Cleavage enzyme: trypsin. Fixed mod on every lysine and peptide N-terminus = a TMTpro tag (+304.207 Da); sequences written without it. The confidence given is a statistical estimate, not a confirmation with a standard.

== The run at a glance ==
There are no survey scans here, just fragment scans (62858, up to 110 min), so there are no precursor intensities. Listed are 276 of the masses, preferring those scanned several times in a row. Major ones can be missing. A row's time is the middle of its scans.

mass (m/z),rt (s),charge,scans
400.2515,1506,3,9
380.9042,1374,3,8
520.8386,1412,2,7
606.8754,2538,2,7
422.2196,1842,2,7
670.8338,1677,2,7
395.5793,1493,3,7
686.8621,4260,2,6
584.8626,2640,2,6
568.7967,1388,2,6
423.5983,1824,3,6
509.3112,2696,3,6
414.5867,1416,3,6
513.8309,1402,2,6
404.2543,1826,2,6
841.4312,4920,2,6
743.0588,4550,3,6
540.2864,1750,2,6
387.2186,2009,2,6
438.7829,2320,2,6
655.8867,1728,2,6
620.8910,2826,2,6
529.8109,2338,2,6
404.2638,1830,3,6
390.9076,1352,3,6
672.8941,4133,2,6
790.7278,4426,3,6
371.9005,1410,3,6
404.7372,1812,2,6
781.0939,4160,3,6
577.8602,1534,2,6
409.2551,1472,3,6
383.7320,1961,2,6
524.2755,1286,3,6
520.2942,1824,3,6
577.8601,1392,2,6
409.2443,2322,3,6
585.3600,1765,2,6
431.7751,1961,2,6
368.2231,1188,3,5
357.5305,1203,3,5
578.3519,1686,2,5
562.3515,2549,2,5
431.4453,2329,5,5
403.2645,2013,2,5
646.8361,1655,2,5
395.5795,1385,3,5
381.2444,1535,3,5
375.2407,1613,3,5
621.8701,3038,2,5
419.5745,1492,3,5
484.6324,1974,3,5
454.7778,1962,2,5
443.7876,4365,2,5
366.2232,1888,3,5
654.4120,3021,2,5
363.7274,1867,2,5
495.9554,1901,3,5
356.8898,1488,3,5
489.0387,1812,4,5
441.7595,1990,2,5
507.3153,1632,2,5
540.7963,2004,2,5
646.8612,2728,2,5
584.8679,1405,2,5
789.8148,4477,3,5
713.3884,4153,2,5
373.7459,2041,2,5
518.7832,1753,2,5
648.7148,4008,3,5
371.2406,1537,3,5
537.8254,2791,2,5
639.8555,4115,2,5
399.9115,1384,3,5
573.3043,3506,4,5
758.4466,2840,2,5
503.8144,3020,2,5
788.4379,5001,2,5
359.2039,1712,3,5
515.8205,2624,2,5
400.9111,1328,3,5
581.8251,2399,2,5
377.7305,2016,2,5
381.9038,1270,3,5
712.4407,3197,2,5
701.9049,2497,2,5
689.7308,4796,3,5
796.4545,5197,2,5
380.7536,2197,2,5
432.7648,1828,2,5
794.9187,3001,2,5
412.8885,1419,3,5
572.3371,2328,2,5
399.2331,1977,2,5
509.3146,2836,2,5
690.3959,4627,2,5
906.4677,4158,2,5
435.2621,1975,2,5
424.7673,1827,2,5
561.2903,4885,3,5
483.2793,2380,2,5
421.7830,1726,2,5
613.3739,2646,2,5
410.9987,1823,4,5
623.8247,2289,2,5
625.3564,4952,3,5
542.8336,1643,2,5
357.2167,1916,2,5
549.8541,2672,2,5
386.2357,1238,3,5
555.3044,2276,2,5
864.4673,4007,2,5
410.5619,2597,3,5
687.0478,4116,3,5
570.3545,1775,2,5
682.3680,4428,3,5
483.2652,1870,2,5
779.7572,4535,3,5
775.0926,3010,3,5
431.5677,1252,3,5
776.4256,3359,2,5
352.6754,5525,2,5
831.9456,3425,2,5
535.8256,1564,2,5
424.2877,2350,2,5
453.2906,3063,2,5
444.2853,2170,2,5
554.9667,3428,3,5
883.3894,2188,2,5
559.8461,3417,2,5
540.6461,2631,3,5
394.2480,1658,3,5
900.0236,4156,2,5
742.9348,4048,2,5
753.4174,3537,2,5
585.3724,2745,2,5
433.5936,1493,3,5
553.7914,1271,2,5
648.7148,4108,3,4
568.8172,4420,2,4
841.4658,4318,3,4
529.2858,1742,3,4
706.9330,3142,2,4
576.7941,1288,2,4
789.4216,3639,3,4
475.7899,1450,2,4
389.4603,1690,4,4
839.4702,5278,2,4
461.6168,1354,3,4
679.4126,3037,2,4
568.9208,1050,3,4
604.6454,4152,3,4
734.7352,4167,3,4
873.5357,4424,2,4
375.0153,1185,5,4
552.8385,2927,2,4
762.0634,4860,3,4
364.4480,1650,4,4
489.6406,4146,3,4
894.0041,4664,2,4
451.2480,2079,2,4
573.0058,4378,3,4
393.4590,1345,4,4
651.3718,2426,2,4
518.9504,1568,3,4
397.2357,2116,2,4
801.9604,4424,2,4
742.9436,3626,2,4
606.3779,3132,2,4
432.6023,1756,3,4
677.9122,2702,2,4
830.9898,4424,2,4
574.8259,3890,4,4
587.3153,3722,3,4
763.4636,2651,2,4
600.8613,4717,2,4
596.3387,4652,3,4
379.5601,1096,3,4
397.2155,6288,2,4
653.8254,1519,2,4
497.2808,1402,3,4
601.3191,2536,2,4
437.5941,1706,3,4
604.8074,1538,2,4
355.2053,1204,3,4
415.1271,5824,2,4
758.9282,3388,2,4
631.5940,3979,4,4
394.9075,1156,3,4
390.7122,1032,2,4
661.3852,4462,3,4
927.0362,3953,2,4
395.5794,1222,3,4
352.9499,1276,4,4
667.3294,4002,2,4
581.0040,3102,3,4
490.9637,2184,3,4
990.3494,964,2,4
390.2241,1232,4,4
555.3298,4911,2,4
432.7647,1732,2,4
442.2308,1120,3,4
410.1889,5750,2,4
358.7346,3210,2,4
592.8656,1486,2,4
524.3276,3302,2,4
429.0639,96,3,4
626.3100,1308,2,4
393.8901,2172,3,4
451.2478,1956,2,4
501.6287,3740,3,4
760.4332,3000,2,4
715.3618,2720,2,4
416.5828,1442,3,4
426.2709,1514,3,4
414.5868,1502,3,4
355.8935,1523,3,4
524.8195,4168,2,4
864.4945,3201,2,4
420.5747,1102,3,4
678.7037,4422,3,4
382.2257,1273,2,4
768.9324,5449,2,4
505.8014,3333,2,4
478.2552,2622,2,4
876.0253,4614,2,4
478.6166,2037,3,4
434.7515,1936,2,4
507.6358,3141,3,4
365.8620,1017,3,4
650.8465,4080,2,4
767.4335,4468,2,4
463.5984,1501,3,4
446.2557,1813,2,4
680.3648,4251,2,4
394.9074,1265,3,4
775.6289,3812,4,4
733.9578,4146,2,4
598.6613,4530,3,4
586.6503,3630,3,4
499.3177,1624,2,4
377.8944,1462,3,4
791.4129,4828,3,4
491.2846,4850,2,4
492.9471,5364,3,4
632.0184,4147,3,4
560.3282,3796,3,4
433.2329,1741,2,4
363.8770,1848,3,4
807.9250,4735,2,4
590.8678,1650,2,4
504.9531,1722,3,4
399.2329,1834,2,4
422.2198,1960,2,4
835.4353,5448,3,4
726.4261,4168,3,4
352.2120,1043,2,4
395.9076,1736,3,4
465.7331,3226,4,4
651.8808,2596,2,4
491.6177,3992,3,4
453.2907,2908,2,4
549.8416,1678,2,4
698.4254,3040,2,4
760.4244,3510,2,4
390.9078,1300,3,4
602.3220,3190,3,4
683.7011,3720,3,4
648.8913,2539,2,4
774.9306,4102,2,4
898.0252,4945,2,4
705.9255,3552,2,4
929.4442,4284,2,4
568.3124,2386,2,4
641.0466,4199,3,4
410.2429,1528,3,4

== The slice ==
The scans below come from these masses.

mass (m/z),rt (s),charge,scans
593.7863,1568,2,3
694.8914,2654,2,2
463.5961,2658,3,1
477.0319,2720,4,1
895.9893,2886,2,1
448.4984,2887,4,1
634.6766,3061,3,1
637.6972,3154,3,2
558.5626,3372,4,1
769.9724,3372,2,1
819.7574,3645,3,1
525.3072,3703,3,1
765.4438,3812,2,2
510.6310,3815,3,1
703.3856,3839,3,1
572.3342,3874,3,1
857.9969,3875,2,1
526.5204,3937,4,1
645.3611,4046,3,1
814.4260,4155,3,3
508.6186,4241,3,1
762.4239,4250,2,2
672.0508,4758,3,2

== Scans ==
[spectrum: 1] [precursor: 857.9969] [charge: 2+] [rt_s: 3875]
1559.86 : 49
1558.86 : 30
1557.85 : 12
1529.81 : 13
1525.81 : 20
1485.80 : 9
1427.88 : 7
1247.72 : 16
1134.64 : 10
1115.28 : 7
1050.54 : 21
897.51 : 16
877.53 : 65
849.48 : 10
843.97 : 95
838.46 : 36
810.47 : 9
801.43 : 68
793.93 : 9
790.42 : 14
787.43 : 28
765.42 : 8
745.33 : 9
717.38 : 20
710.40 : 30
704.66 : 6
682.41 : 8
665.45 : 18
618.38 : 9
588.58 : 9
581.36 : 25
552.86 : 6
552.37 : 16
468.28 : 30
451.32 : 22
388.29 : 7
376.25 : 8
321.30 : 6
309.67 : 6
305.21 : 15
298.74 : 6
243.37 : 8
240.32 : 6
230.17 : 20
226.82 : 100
ID: YLEQPDLTK
Confidence: confident
Competing matches: n/a
Assignments: intact tag at 305.21 | y1 at 451.32 | b1 at 468.28 | y2 at 552.37 | b2 at 581.36 | y3 at 665.45 | a3 at 682.41 | b3 at 710.40 | a4 at 810.47 | b4 at 838.46 | p-NH3++ at 849.48 | y5 at 877.53 | b6 at 1050.54 | y7 at 1134.64 | y8 at 1247.72

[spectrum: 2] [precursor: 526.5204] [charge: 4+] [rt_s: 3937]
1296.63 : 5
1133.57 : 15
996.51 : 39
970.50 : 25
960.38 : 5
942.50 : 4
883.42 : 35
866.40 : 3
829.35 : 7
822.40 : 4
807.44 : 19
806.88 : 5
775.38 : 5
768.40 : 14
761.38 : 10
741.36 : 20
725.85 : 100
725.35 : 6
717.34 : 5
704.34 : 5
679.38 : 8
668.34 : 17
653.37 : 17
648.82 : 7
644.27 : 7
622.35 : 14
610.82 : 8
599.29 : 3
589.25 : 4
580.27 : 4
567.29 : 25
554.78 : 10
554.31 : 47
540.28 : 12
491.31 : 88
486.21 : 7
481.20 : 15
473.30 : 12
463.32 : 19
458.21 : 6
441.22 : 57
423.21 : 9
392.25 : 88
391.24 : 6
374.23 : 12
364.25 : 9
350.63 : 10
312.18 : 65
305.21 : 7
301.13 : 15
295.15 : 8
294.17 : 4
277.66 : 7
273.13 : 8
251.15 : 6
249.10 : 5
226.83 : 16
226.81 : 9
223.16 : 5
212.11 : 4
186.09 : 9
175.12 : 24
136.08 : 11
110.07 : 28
ID: SVMGQYHLDDVLEHR
Confidence: confident
Competing matches: n/a
Assignments: imm(H) at 110.07 | imm(Y) at 136.08 | y1 at 175.12 | GQ internal at 186.09 | y3-H2O++ at 212.11 | HL-CO internal at 223.16 | HL internal at 251.15 | YH-CO internal at 273.13 | y4++ at 277.66 | y2-H2O at 294.17 | y7+++ at 295.15 | YH internal at 301.13 | intact tag at 305.21 | y2 at 312.18 | a1 at 364.25 | b1 at 392.25 | y3-H2O at 423.21 | y3 at 441.22 | a2 at 463.32 | b2-H2O at 473.30 | HLDD internal at 481.20 | GQYH internal at 486.21 | b2 at 491.31 | y4 at 554.31 | y9++ at 567.29 | b8++ at 610.82 | b3 at 622.35 | y10++ at 648.82 | y5 at 653.37 | b9++ at 668.34 | b4 at 679.38 | y11-NH3++ at 704.34 | b10-NH3++ at 717.34 | b10++ at 725.85 | y12++ at 741.36 | y6 at 768.40 | b11++ at 775.38 | y13++ at 806.88 | b5 at 807.44 | y7-NH3 at 866.40 | y7 at 883.42 | a6 at 942.50 | b6 at 970.50 | y8 at 996.51 | y9 at 1133.57 | y10 at 1296.63

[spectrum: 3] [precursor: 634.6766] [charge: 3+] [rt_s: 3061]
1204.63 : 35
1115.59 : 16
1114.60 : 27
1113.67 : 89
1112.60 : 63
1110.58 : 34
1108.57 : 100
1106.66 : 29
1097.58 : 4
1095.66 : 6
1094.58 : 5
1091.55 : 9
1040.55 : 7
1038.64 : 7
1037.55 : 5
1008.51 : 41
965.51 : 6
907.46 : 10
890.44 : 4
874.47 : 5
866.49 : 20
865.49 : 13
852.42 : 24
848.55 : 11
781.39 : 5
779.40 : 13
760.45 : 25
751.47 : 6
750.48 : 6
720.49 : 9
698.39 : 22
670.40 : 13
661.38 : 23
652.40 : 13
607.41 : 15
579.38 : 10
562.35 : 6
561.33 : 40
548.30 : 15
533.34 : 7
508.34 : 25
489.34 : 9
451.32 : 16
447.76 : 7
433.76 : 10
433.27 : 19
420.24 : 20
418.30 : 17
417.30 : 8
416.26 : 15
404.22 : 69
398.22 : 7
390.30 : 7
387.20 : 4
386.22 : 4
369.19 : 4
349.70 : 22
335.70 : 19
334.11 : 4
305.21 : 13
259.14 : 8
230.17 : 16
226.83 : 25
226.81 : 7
ID: QQHPVTQFTDQLR
Confidence: confident
Competing matches: n/a
Assignments: intact tag at 305.21 | b3++ at 349.70 | b4++ at 398.22 | y3 at 416.26 | b1 at 433.27 | b5++ at 447.76 | a2 at 533.34 | b2 at 561.33 | a3 at 670.40 | b3 at 698.39 | y6 at 779.40 | y7-NH3 at 890.44 | y7 at 907.46 | y8 at 1008.51 | y10 at 1204.63
Another precursor seems to contribute: IAYVDQTR (2+), giving y3 at 404.22 | b2 at 489.34 | b3 at 652.40 | b4 at 751.47 | y6 at 781.39 | y7 at 852.42 | b5 at 866.49

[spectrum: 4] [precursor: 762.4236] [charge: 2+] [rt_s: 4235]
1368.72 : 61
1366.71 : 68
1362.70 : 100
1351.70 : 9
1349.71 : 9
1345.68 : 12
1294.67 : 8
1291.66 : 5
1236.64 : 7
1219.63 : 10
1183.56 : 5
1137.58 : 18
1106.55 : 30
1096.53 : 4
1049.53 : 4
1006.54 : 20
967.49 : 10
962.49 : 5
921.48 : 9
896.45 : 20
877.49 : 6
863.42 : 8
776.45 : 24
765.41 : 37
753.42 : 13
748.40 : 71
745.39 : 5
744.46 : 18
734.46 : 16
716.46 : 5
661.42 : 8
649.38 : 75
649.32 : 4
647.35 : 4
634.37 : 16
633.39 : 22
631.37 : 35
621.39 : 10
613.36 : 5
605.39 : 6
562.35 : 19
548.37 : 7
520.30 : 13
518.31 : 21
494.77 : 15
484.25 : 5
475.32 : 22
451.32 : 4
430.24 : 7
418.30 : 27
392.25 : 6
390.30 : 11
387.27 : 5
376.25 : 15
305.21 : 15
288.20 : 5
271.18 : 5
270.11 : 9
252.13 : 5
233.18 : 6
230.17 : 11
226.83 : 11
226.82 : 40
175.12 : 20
ID: LGSVDTEMVIR
Confidence: confident
Competing matches: n/a
Assignments: y1 at 175.12 | y2-NH3 at 271.18 | y2 at 288.20 | intact tag at 305.21 | y3 at 387.27 | a1 at 390.30 | b1 at 418.30 | b2 at 475.32 | y4 at 518.31 | b3 at 562.35 | y5 at 647.35 | b4 at 661.42 | y6 at 748.40 | p-H2O++ at 753.42 | b5 at 776.45 | y7 at 863.42 | b6 at 877.49 | y8 at 962.49 | b7 at 1006.54 | y9 at 1049.53 | y10 at 1106.55 | b8 at 1137.58 | b9 at 1236.64

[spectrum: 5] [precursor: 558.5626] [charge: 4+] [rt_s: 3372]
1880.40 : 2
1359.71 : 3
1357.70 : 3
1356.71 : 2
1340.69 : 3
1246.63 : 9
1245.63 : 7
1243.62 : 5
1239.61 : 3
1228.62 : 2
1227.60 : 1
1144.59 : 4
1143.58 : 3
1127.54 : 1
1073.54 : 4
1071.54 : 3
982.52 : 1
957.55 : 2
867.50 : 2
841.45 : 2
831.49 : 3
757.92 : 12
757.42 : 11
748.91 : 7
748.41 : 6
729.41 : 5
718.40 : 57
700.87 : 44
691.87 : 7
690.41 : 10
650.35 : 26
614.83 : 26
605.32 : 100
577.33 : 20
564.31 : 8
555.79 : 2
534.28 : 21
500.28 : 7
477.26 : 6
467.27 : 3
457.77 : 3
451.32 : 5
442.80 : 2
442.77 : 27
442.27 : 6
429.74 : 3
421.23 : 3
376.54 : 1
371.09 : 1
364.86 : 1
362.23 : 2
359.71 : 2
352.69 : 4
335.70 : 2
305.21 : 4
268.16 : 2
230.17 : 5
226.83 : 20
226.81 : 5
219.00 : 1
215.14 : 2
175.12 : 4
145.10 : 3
ID: GDGAILTATQN[Deamidated]GYGKR
Confidence: confident
Competing matches: n/a
Assignments: y1 at 175.12 | LT internal at 215.14 | intact tag at 305.21 | b1 at 362.23 | y7+++ at 376.54 | y5++ at 442.77 | b2 at 477.26 | y6++ at 500.28 | b3 at 534.28 | y7-NH3++ at 555.79 | y7++ at 564.31 | a4 at 577.33 | b4 at 605.32 | y8++ at 614.83 | y9++ at 650.35 | a5 at 690.41 | y10-H2O++ at 691.87 | y10++ at 700.87 | b5 at 718.40 | y11-H2O++ at 748.41 | y11-H2O++ isotope at 748.91 | y11++ at 757.42 | y11++ isotope at 757.92 | b6 at 831.49 | y5-NH3 at 867.50 | y6-NH3 at 982.52

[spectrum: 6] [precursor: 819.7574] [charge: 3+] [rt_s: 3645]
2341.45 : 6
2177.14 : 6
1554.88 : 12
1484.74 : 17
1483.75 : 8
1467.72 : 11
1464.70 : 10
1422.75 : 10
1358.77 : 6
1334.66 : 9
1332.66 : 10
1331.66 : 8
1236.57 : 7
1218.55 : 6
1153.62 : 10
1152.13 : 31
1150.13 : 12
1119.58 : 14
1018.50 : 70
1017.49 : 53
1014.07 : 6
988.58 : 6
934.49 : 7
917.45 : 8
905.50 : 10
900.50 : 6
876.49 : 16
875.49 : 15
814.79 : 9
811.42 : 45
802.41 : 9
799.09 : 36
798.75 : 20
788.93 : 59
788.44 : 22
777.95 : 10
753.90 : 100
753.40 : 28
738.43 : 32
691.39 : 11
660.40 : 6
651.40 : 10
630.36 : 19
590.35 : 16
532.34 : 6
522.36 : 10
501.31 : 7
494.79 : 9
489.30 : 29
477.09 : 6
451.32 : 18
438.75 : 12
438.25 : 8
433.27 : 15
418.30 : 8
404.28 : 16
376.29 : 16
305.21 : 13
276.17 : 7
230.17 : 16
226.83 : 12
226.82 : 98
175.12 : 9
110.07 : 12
ID: EGVTGWADTTM[Oxidation]LHSEAK
Confidence: confident
Competing matches: n/a
Assignments: imm(H) at 110.07 | intact tag at 305.21 | y5++ at 438.25 | y1 at 451.32 | y6++ at 494.79 | y2 at 522.36 | b3 at 590.35 | y3 at 651.40 | b4 at 691.39 | y4 at 738.43 | y5 at 875.49 | y5 isotope at 876.49 | b6 at 934.49 | y6 at 988.58

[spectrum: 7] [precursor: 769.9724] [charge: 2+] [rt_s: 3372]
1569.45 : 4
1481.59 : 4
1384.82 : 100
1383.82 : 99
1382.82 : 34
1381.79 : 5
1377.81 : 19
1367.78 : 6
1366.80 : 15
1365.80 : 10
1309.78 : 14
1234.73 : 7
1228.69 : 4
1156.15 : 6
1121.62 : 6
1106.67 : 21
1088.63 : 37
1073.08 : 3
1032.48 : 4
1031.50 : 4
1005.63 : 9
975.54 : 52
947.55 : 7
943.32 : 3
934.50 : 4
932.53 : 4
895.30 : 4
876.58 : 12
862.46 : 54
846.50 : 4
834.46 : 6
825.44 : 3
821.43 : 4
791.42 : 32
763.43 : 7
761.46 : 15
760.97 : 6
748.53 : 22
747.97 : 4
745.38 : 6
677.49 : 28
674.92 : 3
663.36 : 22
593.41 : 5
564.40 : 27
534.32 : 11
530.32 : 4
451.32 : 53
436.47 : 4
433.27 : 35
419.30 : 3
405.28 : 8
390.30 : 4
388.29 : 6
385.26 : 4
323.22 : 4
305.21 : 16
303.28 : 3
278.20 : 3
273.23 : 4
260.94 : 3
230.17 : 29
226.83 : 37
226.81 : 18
ID: QTEQALLK
Confidence: confident
Competing matches: n/a
Assignments: intact tag at 305.21 | a1 at 405.28 | b1 at 433.27 | y1 at 451.32 | b2 at 534.32 | y2 at 564.40 | b3 at 663.36 | y3 at 677.49 | y4 at 748.53 | p-H2O++ at 760.97 | p-NH3++ at 761.46 | a4 at 763.43 | b4 at 791.42 | a5 at 834.46 | b5 at 862.46 | y5 at 876.58 | a6 at 947.55 | b6 at 975.54 | y6 at 1005.63 | b7 at 1088.63 | y7 at 1106.67

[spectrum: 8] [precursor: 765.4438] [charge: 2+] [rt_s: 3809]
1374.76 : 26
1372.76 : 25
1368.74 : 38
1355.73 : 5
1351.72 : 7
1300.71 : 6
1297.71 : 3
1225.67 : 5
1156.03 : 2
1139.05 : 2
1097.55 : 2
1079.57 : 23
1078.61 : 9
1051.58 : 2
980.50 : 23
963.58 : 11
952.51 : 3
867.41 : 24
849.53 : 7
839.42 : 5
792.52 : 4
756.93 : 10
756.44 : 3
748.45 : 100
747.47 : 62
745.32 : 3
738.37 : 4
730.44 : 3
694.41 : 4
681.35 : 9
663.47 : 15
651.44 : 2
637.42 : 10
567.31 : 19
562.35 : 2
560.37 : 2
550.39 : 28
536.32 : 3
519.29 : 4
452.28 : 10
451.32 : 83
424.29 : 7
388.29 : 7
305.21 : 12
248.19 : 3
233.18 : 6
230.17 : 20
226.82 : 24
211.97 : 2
ID: FDNGELVK
Confidence: confident
Competing matches: n/a
Assignments: intact tag at 305.21 | a1 at 424.29 | y1 at 451.32 | b1 at 452.28 | y2 at 550.39 | b2 at 567.31 | y3 at 663.47 | b3 at 681.35 | b4 at 738.37 | p-H2O++ at 756.44 | p-NH3++ at 756.93 | y4 at 792.52 | a5 at 839.42 | y5 at 849.53 | b5 at 867.41 | a6 at 952.51 | y6 at 963.58 | b6 at 980.50 | a7 at 1051.58 | y7 at 1078.61 | b7 at 1079.57

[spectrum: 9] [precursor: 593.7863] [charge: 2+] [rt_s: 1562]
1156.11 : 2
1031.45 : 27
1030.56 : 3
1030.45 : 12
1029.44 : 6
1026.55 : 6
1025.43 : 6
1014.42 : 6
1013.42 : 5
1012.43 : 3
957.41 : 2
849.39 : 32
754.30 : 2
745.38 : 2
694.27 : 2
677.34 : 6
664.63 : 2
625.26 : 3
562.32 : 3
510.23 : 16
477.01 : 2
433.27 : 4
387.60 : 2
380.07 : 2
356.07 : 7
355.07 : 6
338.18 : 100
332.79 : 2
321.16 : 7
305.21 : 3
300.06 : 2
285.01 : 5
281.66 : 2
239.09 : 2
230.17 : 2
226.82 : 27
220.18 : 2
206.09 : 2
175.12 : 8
ID: QEDGDYR
Confidence: confident
Competing matches: n/a
Assignments: y1 at 175.12 | intact tag at 305.21 | y2-NH3 at 321.16 | y2 at 338.18 | b1 at 433.27 | y4 at 510.23 | b2 at 562.32 | y5 at 625.26 | b3 at 677.34 | y6 at 754.30 | b5 at 849.39

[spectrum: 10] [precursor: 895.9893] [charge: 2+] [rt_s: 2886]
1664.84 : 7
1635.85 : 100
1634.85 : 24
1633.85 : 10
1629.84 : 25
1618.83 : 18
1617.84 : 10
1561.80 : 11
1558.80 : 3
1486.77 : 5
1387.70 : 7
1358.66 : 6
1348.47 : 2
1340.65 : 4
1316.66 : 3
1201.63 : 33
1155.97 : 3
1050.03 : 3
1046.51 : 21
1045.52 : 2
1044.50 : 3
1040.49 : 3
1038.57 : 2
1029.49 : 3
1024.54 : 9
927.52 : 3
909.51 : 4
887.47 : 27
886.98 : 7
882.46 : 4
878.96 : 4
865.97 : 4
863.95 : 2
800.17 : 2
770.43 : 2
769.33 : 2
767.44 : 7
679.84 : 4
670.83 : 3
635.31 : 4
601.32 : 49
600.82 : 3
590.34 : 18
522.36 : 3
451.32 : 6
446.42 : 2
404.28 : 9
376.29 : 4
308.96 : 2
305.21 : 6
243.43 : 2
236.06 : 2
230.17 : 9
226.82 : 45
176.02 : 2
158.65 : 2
ID: VADYRDNMAK
Confidence: confident
Competing matches: n/a
Assignments: intact tag at 305.21 | a1 at 376.29 | b1 at 404.28 | y1 at 451.32 | y2 at 522.36 | b3 at 590.34 | y7++ at 601.32 | b8++ at 635.31 | b9++ at 670.83 | y4 at 767.44 | y5 at 882.46 | p-H2O++ at 886.98 | p-NH3++ at 887.47 | b5 at 909.51 | b6 at 1024.54 | y6 at 1038.57 | y7 at 1201.63 | y8 at 1316.66 | b9 at 1340.65 | y9 at 1387.70

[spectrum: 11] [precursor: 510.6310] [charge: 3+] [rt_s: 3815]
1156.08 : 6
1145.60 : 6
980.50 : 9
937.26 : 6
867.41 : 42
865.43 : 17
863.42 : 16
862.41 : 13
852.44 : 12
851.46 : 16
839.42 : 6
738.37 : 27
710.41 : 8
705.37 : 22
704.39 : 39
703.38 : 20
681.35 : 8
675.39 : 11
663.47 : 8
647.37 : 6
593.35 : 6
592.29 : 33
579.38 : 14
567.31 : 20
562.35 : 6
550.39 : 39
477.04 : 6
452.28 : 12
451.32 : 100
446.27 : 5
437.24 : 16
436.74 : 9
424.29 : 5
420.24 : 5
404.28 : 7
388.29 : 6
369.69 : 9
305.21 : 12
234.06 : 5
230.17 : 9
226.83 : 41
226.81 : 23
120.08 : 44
The same neutral mass as scan 8, at another charge and at about the same time. Shared peaks include that scan's b2, b3, b4, b5, b6, y1, y2 and y3.
ID: FDNGELVK
Confidence: confident
Competing matches: n/a
Assignments: imm(F) at 120.08 | intact tag at 305.21 | a1 at 424.29 | y1 at 451.32 | b1 at 452.28 | y2 at 550.39 | b2 at 567.31 | y3 at 663.47 | b3 at 681.35 | b4 at 738.37 | a5 at 839.42 | b5 at 867.41 | b6 at 980.50

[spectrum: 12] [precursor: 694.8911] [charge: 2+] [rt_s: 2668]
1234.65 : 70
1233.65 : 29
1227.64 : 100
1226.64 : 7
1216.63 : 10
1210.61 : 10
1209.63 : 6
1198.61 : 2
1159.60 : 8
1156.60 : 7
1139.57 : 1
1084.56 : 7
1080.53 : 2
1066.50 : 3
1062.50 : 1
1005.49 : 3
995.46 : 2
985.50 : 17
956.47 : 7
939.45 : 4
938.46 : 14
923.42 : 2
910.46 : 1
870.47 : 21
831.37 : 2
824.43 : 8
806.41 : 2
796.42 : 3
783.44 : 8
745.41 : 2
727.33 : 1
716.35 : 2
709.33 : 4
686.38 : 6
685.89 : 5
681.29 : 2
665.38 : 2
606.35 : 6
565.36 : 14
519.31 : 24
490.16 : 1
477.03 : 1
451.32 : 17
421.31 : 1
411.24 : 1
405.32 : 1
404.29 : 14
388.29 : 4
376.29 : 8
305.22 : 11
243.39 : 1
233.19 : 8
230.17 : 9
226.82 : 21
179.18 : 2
ID: VDSSMNK
Confidence: fairly confident
Competing matches: n/a
Assignments: intact tag at 305.22 | a1 at 376.29 | b1 at 404.29 | y1 at 451.32 | b2 at 519.31 | y2 at 565.36 | b3 at 606.35 | p-H2O++ at 685.89 | p-NH3++ at 686.38 | y4 at 783.44 | a5 at 796.42 | b5-H2O at 806.41 | b5 at 824.43 | y5 at 870.47 | a6 at 910.46 | b6 at 938.46 | y6 at 985.50

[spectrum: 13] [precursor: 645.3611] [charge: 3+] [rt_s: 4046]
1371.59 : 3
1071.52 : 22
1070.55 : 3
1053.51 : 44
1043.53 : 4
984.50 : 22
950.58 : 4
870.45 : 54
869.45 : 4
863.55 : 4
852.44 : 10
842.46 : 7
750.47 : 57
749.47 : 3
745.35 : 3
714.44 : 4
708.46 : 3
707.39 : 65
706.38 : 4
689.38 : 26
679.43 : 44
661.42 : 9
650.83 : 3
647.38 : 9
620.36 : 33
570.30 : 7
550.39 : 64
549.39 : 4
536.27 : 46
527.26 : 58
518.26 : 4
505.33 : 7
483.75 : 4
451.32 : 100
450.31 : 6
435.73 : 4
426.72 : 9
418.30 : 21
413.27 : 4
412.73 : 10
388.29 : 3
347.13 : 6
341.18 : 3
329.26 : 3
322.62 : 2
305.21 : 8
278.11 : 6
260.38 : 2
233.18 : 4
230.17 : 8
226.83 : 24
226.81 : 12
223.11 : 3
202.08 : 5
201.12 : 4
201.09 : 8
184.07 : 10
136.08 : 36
ID: ISDSYNSLAEVK
Confidence: confident
Competing matches: n/a
Assignments: imm(Y) at 136.08 | NS-H2O internal at 184.07 | AE internal at 201.09 | SL internal at 201.12 | NS internal at 202.08 | YN internal at 278.11 | intact tag at 305.21 | b1 at 418.30 | y1 at 451.32 | b2 at 505.33 | y2 at 550.39 | b3 at 620.36 | y3-H2O at 661.42 | y3 at 679.43 | b4-H2O at 689.38 | b4 at 707.39 | y4 at 750.47 | a5 at 842.46 | b5-H2O at 852.44 | y5 at 863.55 | b5 at 870.45 | y6 at 950.58 | b6 at 984.50 | a7 at 1043.53 | b7-H2O at 1053.51 | b7 at 1071.52

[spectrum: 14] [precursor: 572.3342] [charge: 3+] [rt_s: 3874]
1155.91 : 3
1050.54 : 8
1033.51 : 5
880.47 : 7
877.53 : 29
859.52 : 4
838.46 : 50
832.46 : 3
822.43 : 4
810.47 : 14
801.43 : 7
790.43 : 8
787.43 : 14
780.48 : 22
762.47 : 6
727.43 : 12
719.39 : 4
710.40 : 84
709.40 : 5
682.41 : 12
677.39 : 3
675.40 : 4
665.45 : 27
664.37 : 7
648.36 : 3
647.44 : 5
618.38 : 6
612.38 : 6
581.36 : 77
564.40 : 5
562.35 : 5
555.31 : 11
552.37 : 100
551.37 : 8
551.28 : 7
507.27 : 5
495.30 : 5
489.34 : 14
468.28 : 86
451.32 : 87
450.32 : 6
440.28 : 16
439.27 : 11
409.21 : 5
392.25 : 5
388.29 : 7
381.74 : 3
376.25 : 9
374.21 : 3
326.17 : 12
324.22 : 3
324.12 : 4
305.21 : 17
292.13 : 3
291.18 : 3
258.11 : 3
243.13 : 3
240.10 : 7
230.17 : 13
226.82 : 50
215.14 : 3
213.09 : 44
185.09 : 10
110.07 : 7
Same neutral mass as scan 1, at another charge and at about the same time. Recurring here: that scan's b2, b3, b4, b6, y1, y2, y3 and y5.
ID: YLEQPDLTK
Confidence: confident
Competing matches: n/a
Assignments: PD-CO internal at 185.09 | PD internal at 213.09 | LT internal at 215.14 | EQ-H2O internal at 240.10 | LE internal at 243.13 | EQ internal at 258.11 | intact tag at 305.21 | y3-H2O++ at 324.22 | PDL internal at 326.17 | y4-H2O++ at 381.74 | y5++ at 439.27 | a1 at 440.28 | y1 at 451.32 | b1 at 468.28 | y2 at 552.37 | b2 at 581.36 | y3-H2O at 647.44 | y3 at 665.45 | a3 at 682.41 | b3 at 710.40 | y4-H2O at 762.47 | y4 at 780.48 | a4 at 810.47 | b4 at 838.46 | y5-H2O at 859.52 | y5 at 877.53 | b6-NH3 at 1033.51 | b6 at 1050.54

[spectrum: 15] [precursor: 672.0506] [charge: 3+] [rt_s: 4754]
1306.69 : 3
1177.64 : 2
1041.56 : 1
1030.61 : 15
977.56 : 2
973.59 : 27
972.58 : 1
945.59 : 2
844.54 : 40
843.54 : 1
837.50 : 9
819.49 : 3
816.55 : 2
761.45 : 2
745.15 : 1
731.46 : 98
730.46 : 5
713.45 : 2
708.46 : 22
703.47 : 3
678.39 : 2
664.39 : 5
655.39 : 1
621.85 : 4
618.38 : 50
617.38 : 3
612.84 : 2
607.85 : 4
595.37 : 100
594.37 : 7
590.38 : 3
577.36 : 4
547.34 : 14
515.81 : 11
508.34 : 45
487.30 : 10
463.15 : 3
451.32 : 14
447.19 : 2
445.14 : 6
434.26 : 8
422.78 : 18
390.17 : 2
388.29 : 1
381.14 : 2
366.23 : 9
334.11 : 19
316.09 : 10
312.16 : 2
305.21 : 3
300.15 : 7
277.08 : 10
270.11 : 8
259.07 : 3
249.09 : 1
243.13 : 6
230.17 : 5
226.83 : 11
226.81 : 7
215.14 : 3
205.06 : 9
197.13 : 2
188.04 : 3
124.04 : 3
ID: ELALLEGM[Oxidation]EISGK
Confidence: confident
Competing matches: n/a
Assignments: GM[Oxidation] internal at 205.06 | LE-CO internal at 215.14 | LE internal at 243.13 | M[Oxidation]E-CO internal at 249.09 | M[Oxidation]E-H2O internal at 259.07 | M[Oxidation]E internal at 277.08 | LEG internal at 300.15 | intact tag at 305.21 | EGM[Oxidation]-H2O internal at 316.09 | EGM[Oxidation] internal at 334.11 | M[Oxidation]EI internal at 390.17 | b1 at 434.26 | LEGM[Oxidation] internal at 447.19 | y1 at 451.32 | EGM[Oxidation]E internal at 463.15 | y2 at 508.34 | b2 at 547.34 | y3-H2O at 577.36 | a3 at 590.38 | y3 at 595.37 | b3 at 618.38 | a4 at 703.47 | y4 at 708.46 | b4-H2O at 713.45 | b4 at 731.46 | a5 at 816.55 | y5-H2O at 819.49 | y5 at 837.50 | b5 at 844.54 | a6 at 945.59 | b6 at 973.59 | y7-CH4SO at 977.56 | b7 at 1030.61 | y7 at 1041.56 | b8 at 1177.64 | b9 at 1306.69

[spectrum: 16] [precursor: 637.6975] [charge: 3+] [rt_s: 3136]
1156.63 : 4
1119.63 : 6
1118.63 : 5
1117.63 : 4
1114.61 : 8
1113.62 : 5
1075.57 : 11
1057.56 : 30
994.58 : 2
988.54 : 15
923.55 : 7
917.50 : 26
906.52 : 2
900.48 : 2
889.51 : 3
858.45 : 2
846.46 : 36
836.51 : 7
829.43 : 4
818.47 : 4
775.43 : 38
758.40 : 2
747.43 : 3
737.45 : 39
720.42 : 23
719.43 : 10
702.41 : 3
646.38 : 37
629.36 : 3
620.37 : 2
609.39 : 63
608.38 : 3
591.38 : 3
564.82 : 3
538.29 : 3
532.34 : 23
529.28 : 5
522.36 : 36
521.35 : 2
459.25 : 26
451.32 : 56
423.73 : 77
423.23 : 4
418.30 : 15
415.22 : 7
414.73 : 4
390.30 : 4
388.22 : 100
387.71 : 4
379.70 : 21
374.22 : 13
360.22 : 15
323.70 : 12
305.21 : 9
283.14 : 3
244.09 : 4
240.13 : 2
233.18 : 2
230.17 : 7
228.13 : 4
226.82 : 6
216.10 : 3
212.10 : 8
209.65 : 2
ID: LNNEAAASVQSAK
Confidence: confident
Competing matches: n/a
Assignments: QS internal at 216.10 | VQ internal at 228.13 | NE internal at 244.09 | intact tag at 305.21 | y4-H2O++ at 360.22 | a1 at 390.30 | b1 at 418.30 | y1 at 451.32 | y2 at 522.36 | b2 at 532.34 | y3-H2O at 591.38 | y3 at 609.39 | b3-NH3 at 629.36 | b3 at 646.38 | y4-H2O at 719.43 | y4-NH3 at 720.42 | y4 at 737.45 | a4 at 747.43 | b4-NH3 at 758.40 | b4 at 775.43 | a5 at 818.47 | b5-NH3 at 829.43 | y5 at 836.51 | b5 at 846.46 | a6 at 889.51 | b6-NH3 at 900.48 | y6-NH3 at 906.52 | b6 at 917.50 | y6 at 923.55 | b7 at 988.54 | y7 at 994.58 | b8-H2O at 1057.56 | b8 at 1075.57 | y9-NH3 at 1119.63 | b9-H2O at 1156.63

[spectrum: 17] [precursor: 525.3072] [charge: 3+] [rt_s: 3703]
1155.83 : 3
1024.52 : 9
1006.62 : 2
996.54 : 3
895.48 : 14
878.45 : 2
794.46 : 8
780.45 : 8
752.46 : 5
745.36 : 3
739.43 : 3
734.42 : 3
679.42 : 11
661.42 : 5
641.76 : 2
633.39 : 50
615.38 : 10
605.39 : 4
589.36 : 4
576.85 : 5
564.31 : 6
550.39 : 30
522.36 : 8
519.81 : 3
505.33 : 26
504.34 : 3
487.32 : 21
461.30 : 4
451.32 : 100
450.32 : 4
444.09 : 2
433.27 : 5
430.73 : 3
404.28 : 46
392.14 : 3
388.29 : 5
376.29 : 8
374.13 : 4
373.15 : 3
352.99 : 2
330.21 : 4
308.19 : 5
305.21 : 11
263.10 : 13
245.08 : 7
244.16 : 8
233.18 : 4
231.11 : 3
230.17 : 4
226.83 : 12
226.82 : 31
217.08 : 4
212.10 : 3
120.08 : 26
ID: VTQFDEVK
Confidence: confident
Competing matches: n/a
Assignments: imm(F) at 120.08 | DE-CO internal at 217.08 | DE internal at 245.08 | FD internal at 263.10 | intact tag at 305.21 | FDE-H2O internal at 374.13 | a1 at 376.29 | FDE internal at 392.14 | b1 at 404.28 | y1 at 451.32 | b2-H2O at 487.32 | b2 at 505.33 | y2 at 550.39 | a3 at 605.39 | b3-H2O at 615.38 | b3 at 633.39 | y3-H2O at 661.42 | y3 at 679.42 | a4 at 752.46 | b4 at 780.45 | y4 at 794.46 | b5-NH3 at 878.45 | b5 at 895.48 | b6 at 1024.52

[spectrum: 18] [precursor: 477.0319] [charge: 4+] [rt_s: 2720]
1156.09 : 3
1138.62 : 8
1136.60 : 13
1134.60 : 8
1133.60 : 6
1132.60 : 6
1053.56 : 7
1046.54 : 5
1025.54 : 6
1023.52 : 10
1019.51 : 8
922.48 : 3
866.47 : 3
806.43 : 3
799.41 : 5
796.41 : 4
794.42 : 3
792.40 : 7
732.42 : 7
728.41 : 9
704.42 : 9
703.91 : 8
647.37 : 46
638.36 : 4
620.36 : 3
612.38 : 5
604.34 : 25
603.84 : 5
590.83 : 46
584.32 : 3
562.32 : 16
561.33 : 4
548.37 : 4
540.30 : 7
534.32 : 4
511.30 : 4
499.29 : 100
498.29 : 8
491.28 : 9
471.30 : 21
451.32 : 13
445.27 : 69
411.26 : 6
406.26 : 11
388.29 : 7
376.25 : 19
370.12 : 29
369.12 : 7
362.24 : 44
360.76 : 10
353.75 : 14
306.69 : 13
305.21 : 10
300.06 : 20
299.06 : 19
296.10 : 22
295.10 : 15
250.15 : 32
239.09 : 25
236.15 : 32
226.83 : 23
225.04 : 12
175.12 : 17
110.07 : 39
ID: GHILTEEDKVR
Confidence: confident
Competing matches: n/a
Assignments: imm(H) at 110.07 | y1 at 175.12 | b2++ at 250.15 | intact tag at 305.21 | b3++ at 306.69 | y3++ at 353.75 | b1 at 362.24 | y4++ at 411.26 | a2 at 471.30 | b2 at 499.29 | y6++ at 540.30 | y7++ at 590.83 | b3 at 612.38 | y8-H2O++ at 638.36 | y8++ at 647.37 | y9++ at 703.91 | y9++ isotope at 704.42 | EEDK internal at 806.43

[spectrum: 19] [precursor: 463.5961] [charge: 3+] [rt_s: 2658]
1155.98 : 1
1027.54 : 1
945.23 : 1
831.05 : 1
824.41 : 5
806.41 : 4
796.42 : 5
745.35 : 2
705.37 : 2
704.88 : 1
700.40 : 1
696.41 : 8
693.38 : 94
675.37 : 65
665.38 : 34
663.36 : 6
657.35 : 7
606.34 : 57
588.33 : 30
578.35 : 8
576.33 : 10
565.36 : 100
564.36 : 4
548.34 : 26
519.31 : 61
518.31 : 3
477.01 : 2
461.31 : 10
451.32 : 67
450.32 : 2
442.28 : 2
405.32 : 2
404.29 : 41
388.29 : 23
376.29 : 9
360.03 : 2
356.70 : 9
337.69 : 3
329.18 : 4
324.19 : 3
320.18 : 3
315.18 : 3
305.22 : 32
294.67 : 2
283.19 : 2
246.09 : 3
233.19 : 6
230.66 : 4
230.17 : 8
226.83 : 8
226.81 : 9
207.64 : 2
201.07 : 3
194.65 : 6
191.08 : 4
The same neutral mass as scan 12, at another charge and at about the same time. Shared peaks include that scan's b1, b2, b3, b5, y1 and y2.
ID: VDSSMNK
Confidence: confident
Competing matches: n/a
Assignments: MN internal at 246.09 | y2++ at 283.19 | intact tag at 305.22 | a1 at 376.29 | b1 at 404.29 | y1 at 451.32 | b2 at 519.31 | y2-NH3 at 548.34 | y2 at 565.36 | a3 at 578.35 | b3-H2O at 588.33 | b3 at 606.34 | a4 at 665.38 | b4-H2O at 675.37 | b4 at 693.38 | y3 at 696.41 | a5 at 796.42 | b5-H2O at 806.41 | b5 at 824.41

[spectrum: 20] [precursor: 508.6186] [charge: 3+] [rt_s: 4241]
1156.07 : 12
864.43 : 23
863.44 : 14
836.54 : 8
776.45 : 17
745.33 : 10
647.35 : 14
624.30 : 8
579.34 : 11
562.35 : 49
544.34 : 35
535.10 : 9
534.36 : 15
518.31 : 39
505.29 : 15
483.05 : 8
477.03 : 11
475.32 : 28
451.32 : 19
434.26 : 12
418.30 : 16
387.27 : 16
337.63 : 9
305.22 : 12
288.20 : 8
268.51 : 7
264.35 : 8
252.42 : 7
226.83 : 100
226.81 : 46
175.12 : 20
The same neutral mass as scan 4, at another charge and at about the same time. Recurring here: that scan's b3, b5, y1, y2, y3, y4, y5 and y7.
ID: LGSVDTEMVIR
Confidence: confident
Competing matches: n/a
Assignments: y1 at 175.12 | y2 at 288.20 | intact tag at 305.22 | y3 at 387.27 | b1 at 418.30 | b2 at 475.32 | y4 at 518.31 | a3 at 534.36 | b3-H2O at 544.34 | b3 at 562.35 | y5 at 647.35 | b5 at 776.45 | y7 at 863.44

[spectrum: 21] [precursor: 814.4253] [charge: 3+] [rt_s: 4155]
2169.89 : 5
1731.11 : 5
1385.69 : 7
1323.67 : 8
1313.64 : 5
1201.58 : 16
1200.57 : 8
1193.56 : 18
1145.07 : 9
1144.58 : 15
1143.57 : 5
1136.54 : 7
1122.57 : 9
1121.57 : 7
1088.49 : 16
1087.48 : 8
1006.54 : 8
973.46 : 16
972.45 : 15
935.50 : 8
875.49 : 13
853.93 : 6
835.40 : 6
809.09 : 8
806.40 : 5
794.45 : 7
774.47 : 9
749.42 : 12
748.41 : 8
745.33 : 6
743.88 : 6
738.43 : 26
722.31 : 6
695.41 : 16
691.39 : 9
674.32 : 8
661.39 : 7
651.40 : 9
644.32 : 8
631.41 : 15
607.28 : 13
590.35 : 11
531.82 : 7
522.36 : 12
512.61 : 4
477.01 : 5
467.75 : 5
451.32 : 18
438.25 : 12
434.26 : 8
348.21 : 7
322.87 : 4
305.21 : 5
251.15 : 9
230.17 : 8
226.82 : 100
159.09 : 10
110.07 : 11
Relative to scan 6, the neutral mass is about 16.00 Da lighter. Recurring here: scan 6's b3, b4, y1, y2, y3, y4, y5 and y5++.
ID: EGVTGWADTTMLHSEAK
Confidence: confident
Competing matches: n/a
Assignments: imm(H) at 110.07 | imm(W) at 159.09 | intact tag at 305.21 | b1 at 434.26 | y5++ at 438.25 | y1 at 451.32 | y2 at 522.36 | b3 at 590.35 | y3 at 651.40 | b4 at 691.39 | y4 at 738.43 | b5 at 748.41 | y5 at 875.49

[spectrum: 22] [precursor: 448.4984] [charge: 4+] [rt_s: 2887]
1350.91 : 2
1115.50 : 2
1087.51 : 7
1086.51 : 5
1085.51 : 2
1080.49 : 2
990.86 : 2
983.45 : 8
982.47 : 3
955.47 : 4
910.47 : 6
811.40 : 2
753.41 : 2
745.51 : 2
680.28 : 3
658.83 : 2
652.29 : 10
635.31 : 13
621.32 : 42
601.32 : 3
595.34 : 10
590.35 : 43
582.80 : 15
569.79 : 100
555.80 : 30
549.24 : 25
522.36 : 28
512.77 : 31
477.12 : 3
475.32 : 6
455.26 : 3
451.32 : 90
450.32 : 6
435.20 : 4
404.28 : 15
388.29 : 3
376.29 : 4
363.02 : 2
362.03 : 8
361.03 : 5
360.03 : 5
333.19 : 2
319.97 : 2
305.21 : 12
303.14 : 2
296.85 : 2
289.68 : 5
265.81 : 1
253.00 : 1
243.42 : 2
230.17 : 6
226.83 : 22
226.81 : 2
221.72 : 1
Same neutral mass as scan 10, at another charge and at about the same time. Recurring here: scan 10's b1, b3, b8++, y1, y2 and y7++.
ID: VADYRDNMAK
Confidence: confident
Competing matches: n/a
Assignments: intact tag at 305.21 | a1 at 376.29 | b1 at 404.28 | DYR internal at 435.20 | y1 at 451.32 | b5++ at 455.26 | b2 at 475.32 | b6++ at 512.77 | y2 at 522.36 | YRDN internal at 549.24 | b7++ at 569.79 | b3 at 590.35 | y7++ at 601.32 | b8++ at 635.31 | y8++ at 658.83 | b4 at 753.41

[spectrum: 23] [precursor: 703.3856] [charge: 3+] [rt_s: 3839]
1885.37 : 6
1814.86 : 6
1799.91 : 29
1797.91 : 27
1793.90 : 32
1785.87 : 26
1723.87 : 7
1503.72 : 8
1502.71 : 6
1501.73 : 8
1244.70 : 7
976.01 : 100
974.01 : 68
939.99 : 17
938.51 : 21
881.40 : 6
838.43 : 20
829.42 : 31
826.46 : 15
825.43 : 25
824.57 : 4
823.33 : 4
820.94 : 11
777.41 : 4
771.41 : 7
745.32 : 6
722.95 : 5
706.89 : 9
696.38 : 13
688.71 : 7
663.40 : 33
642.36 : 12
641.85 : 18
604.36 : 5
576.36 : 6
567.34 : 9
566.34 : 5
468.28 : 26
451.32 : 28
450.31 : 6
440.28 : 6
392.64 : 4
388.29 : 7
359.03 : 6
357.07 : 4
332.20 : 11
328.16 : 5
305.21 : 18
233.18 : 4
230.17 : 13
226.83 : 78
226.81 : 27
ID: YVEELTSRYPDK
Confidence: confident
Competing matches: n/a
Assignments: intact tag at 305.21 | y3++ at 332.20 | a1 at 440.28 | y1 at 451.32 | b1 at 468.28 | y2 at 566.34 | b2 at 567.34 | b8++ at 641.85 | y8++ at 642.36 | y3 at 663.40 | b3 at 696.38 | y9++ at 706.89 | y10++ at 771.41 | y11++ at 820.94 | b4 at 825.43 | y4 at 826.46 | b11++ at 829.42 | b5 at 938.51

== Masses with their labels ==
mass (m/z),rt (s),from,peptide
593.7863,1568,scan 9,QEDGDYR
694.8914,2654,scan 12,VDSSMNK
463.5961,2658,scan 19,VDSSMNK
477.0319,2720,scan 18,GHILTEEDKVR
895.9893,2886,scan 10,VADYRDNMAK
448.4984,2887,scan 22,VADYRDNMAK
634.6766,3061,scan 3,QQHPVTQFTDQLR
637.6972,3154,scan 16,LNNEAAASVQSAK
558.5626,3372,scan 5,GDGAILTATQN[Deamidated]GYGKR
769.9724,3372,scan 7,QTEQALLK
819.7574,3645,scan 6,EGVTGWADTTM[Oxidation]LHSEAK
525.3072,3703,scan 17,VTQFDEVK
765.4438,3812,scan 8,FDNGELVK
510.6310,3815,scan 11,FDNGELVK
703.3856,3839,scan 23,YVEELTSRYPDK
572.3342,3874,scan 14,YLEQPDLTK
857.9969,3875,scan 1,YLEQPDLTK
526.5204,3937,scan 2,SVMGQYHLDDVLEHR
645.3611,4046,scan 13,ISDSYNSLAEVK
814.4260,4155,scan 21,EGVTGWADTTMLHSEAK
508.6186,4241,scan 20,LGSVDTEMVIR
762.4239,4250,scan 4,LGSVDTEMVIR
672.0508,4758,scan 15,ELALLEGM[Oxidation]EISGK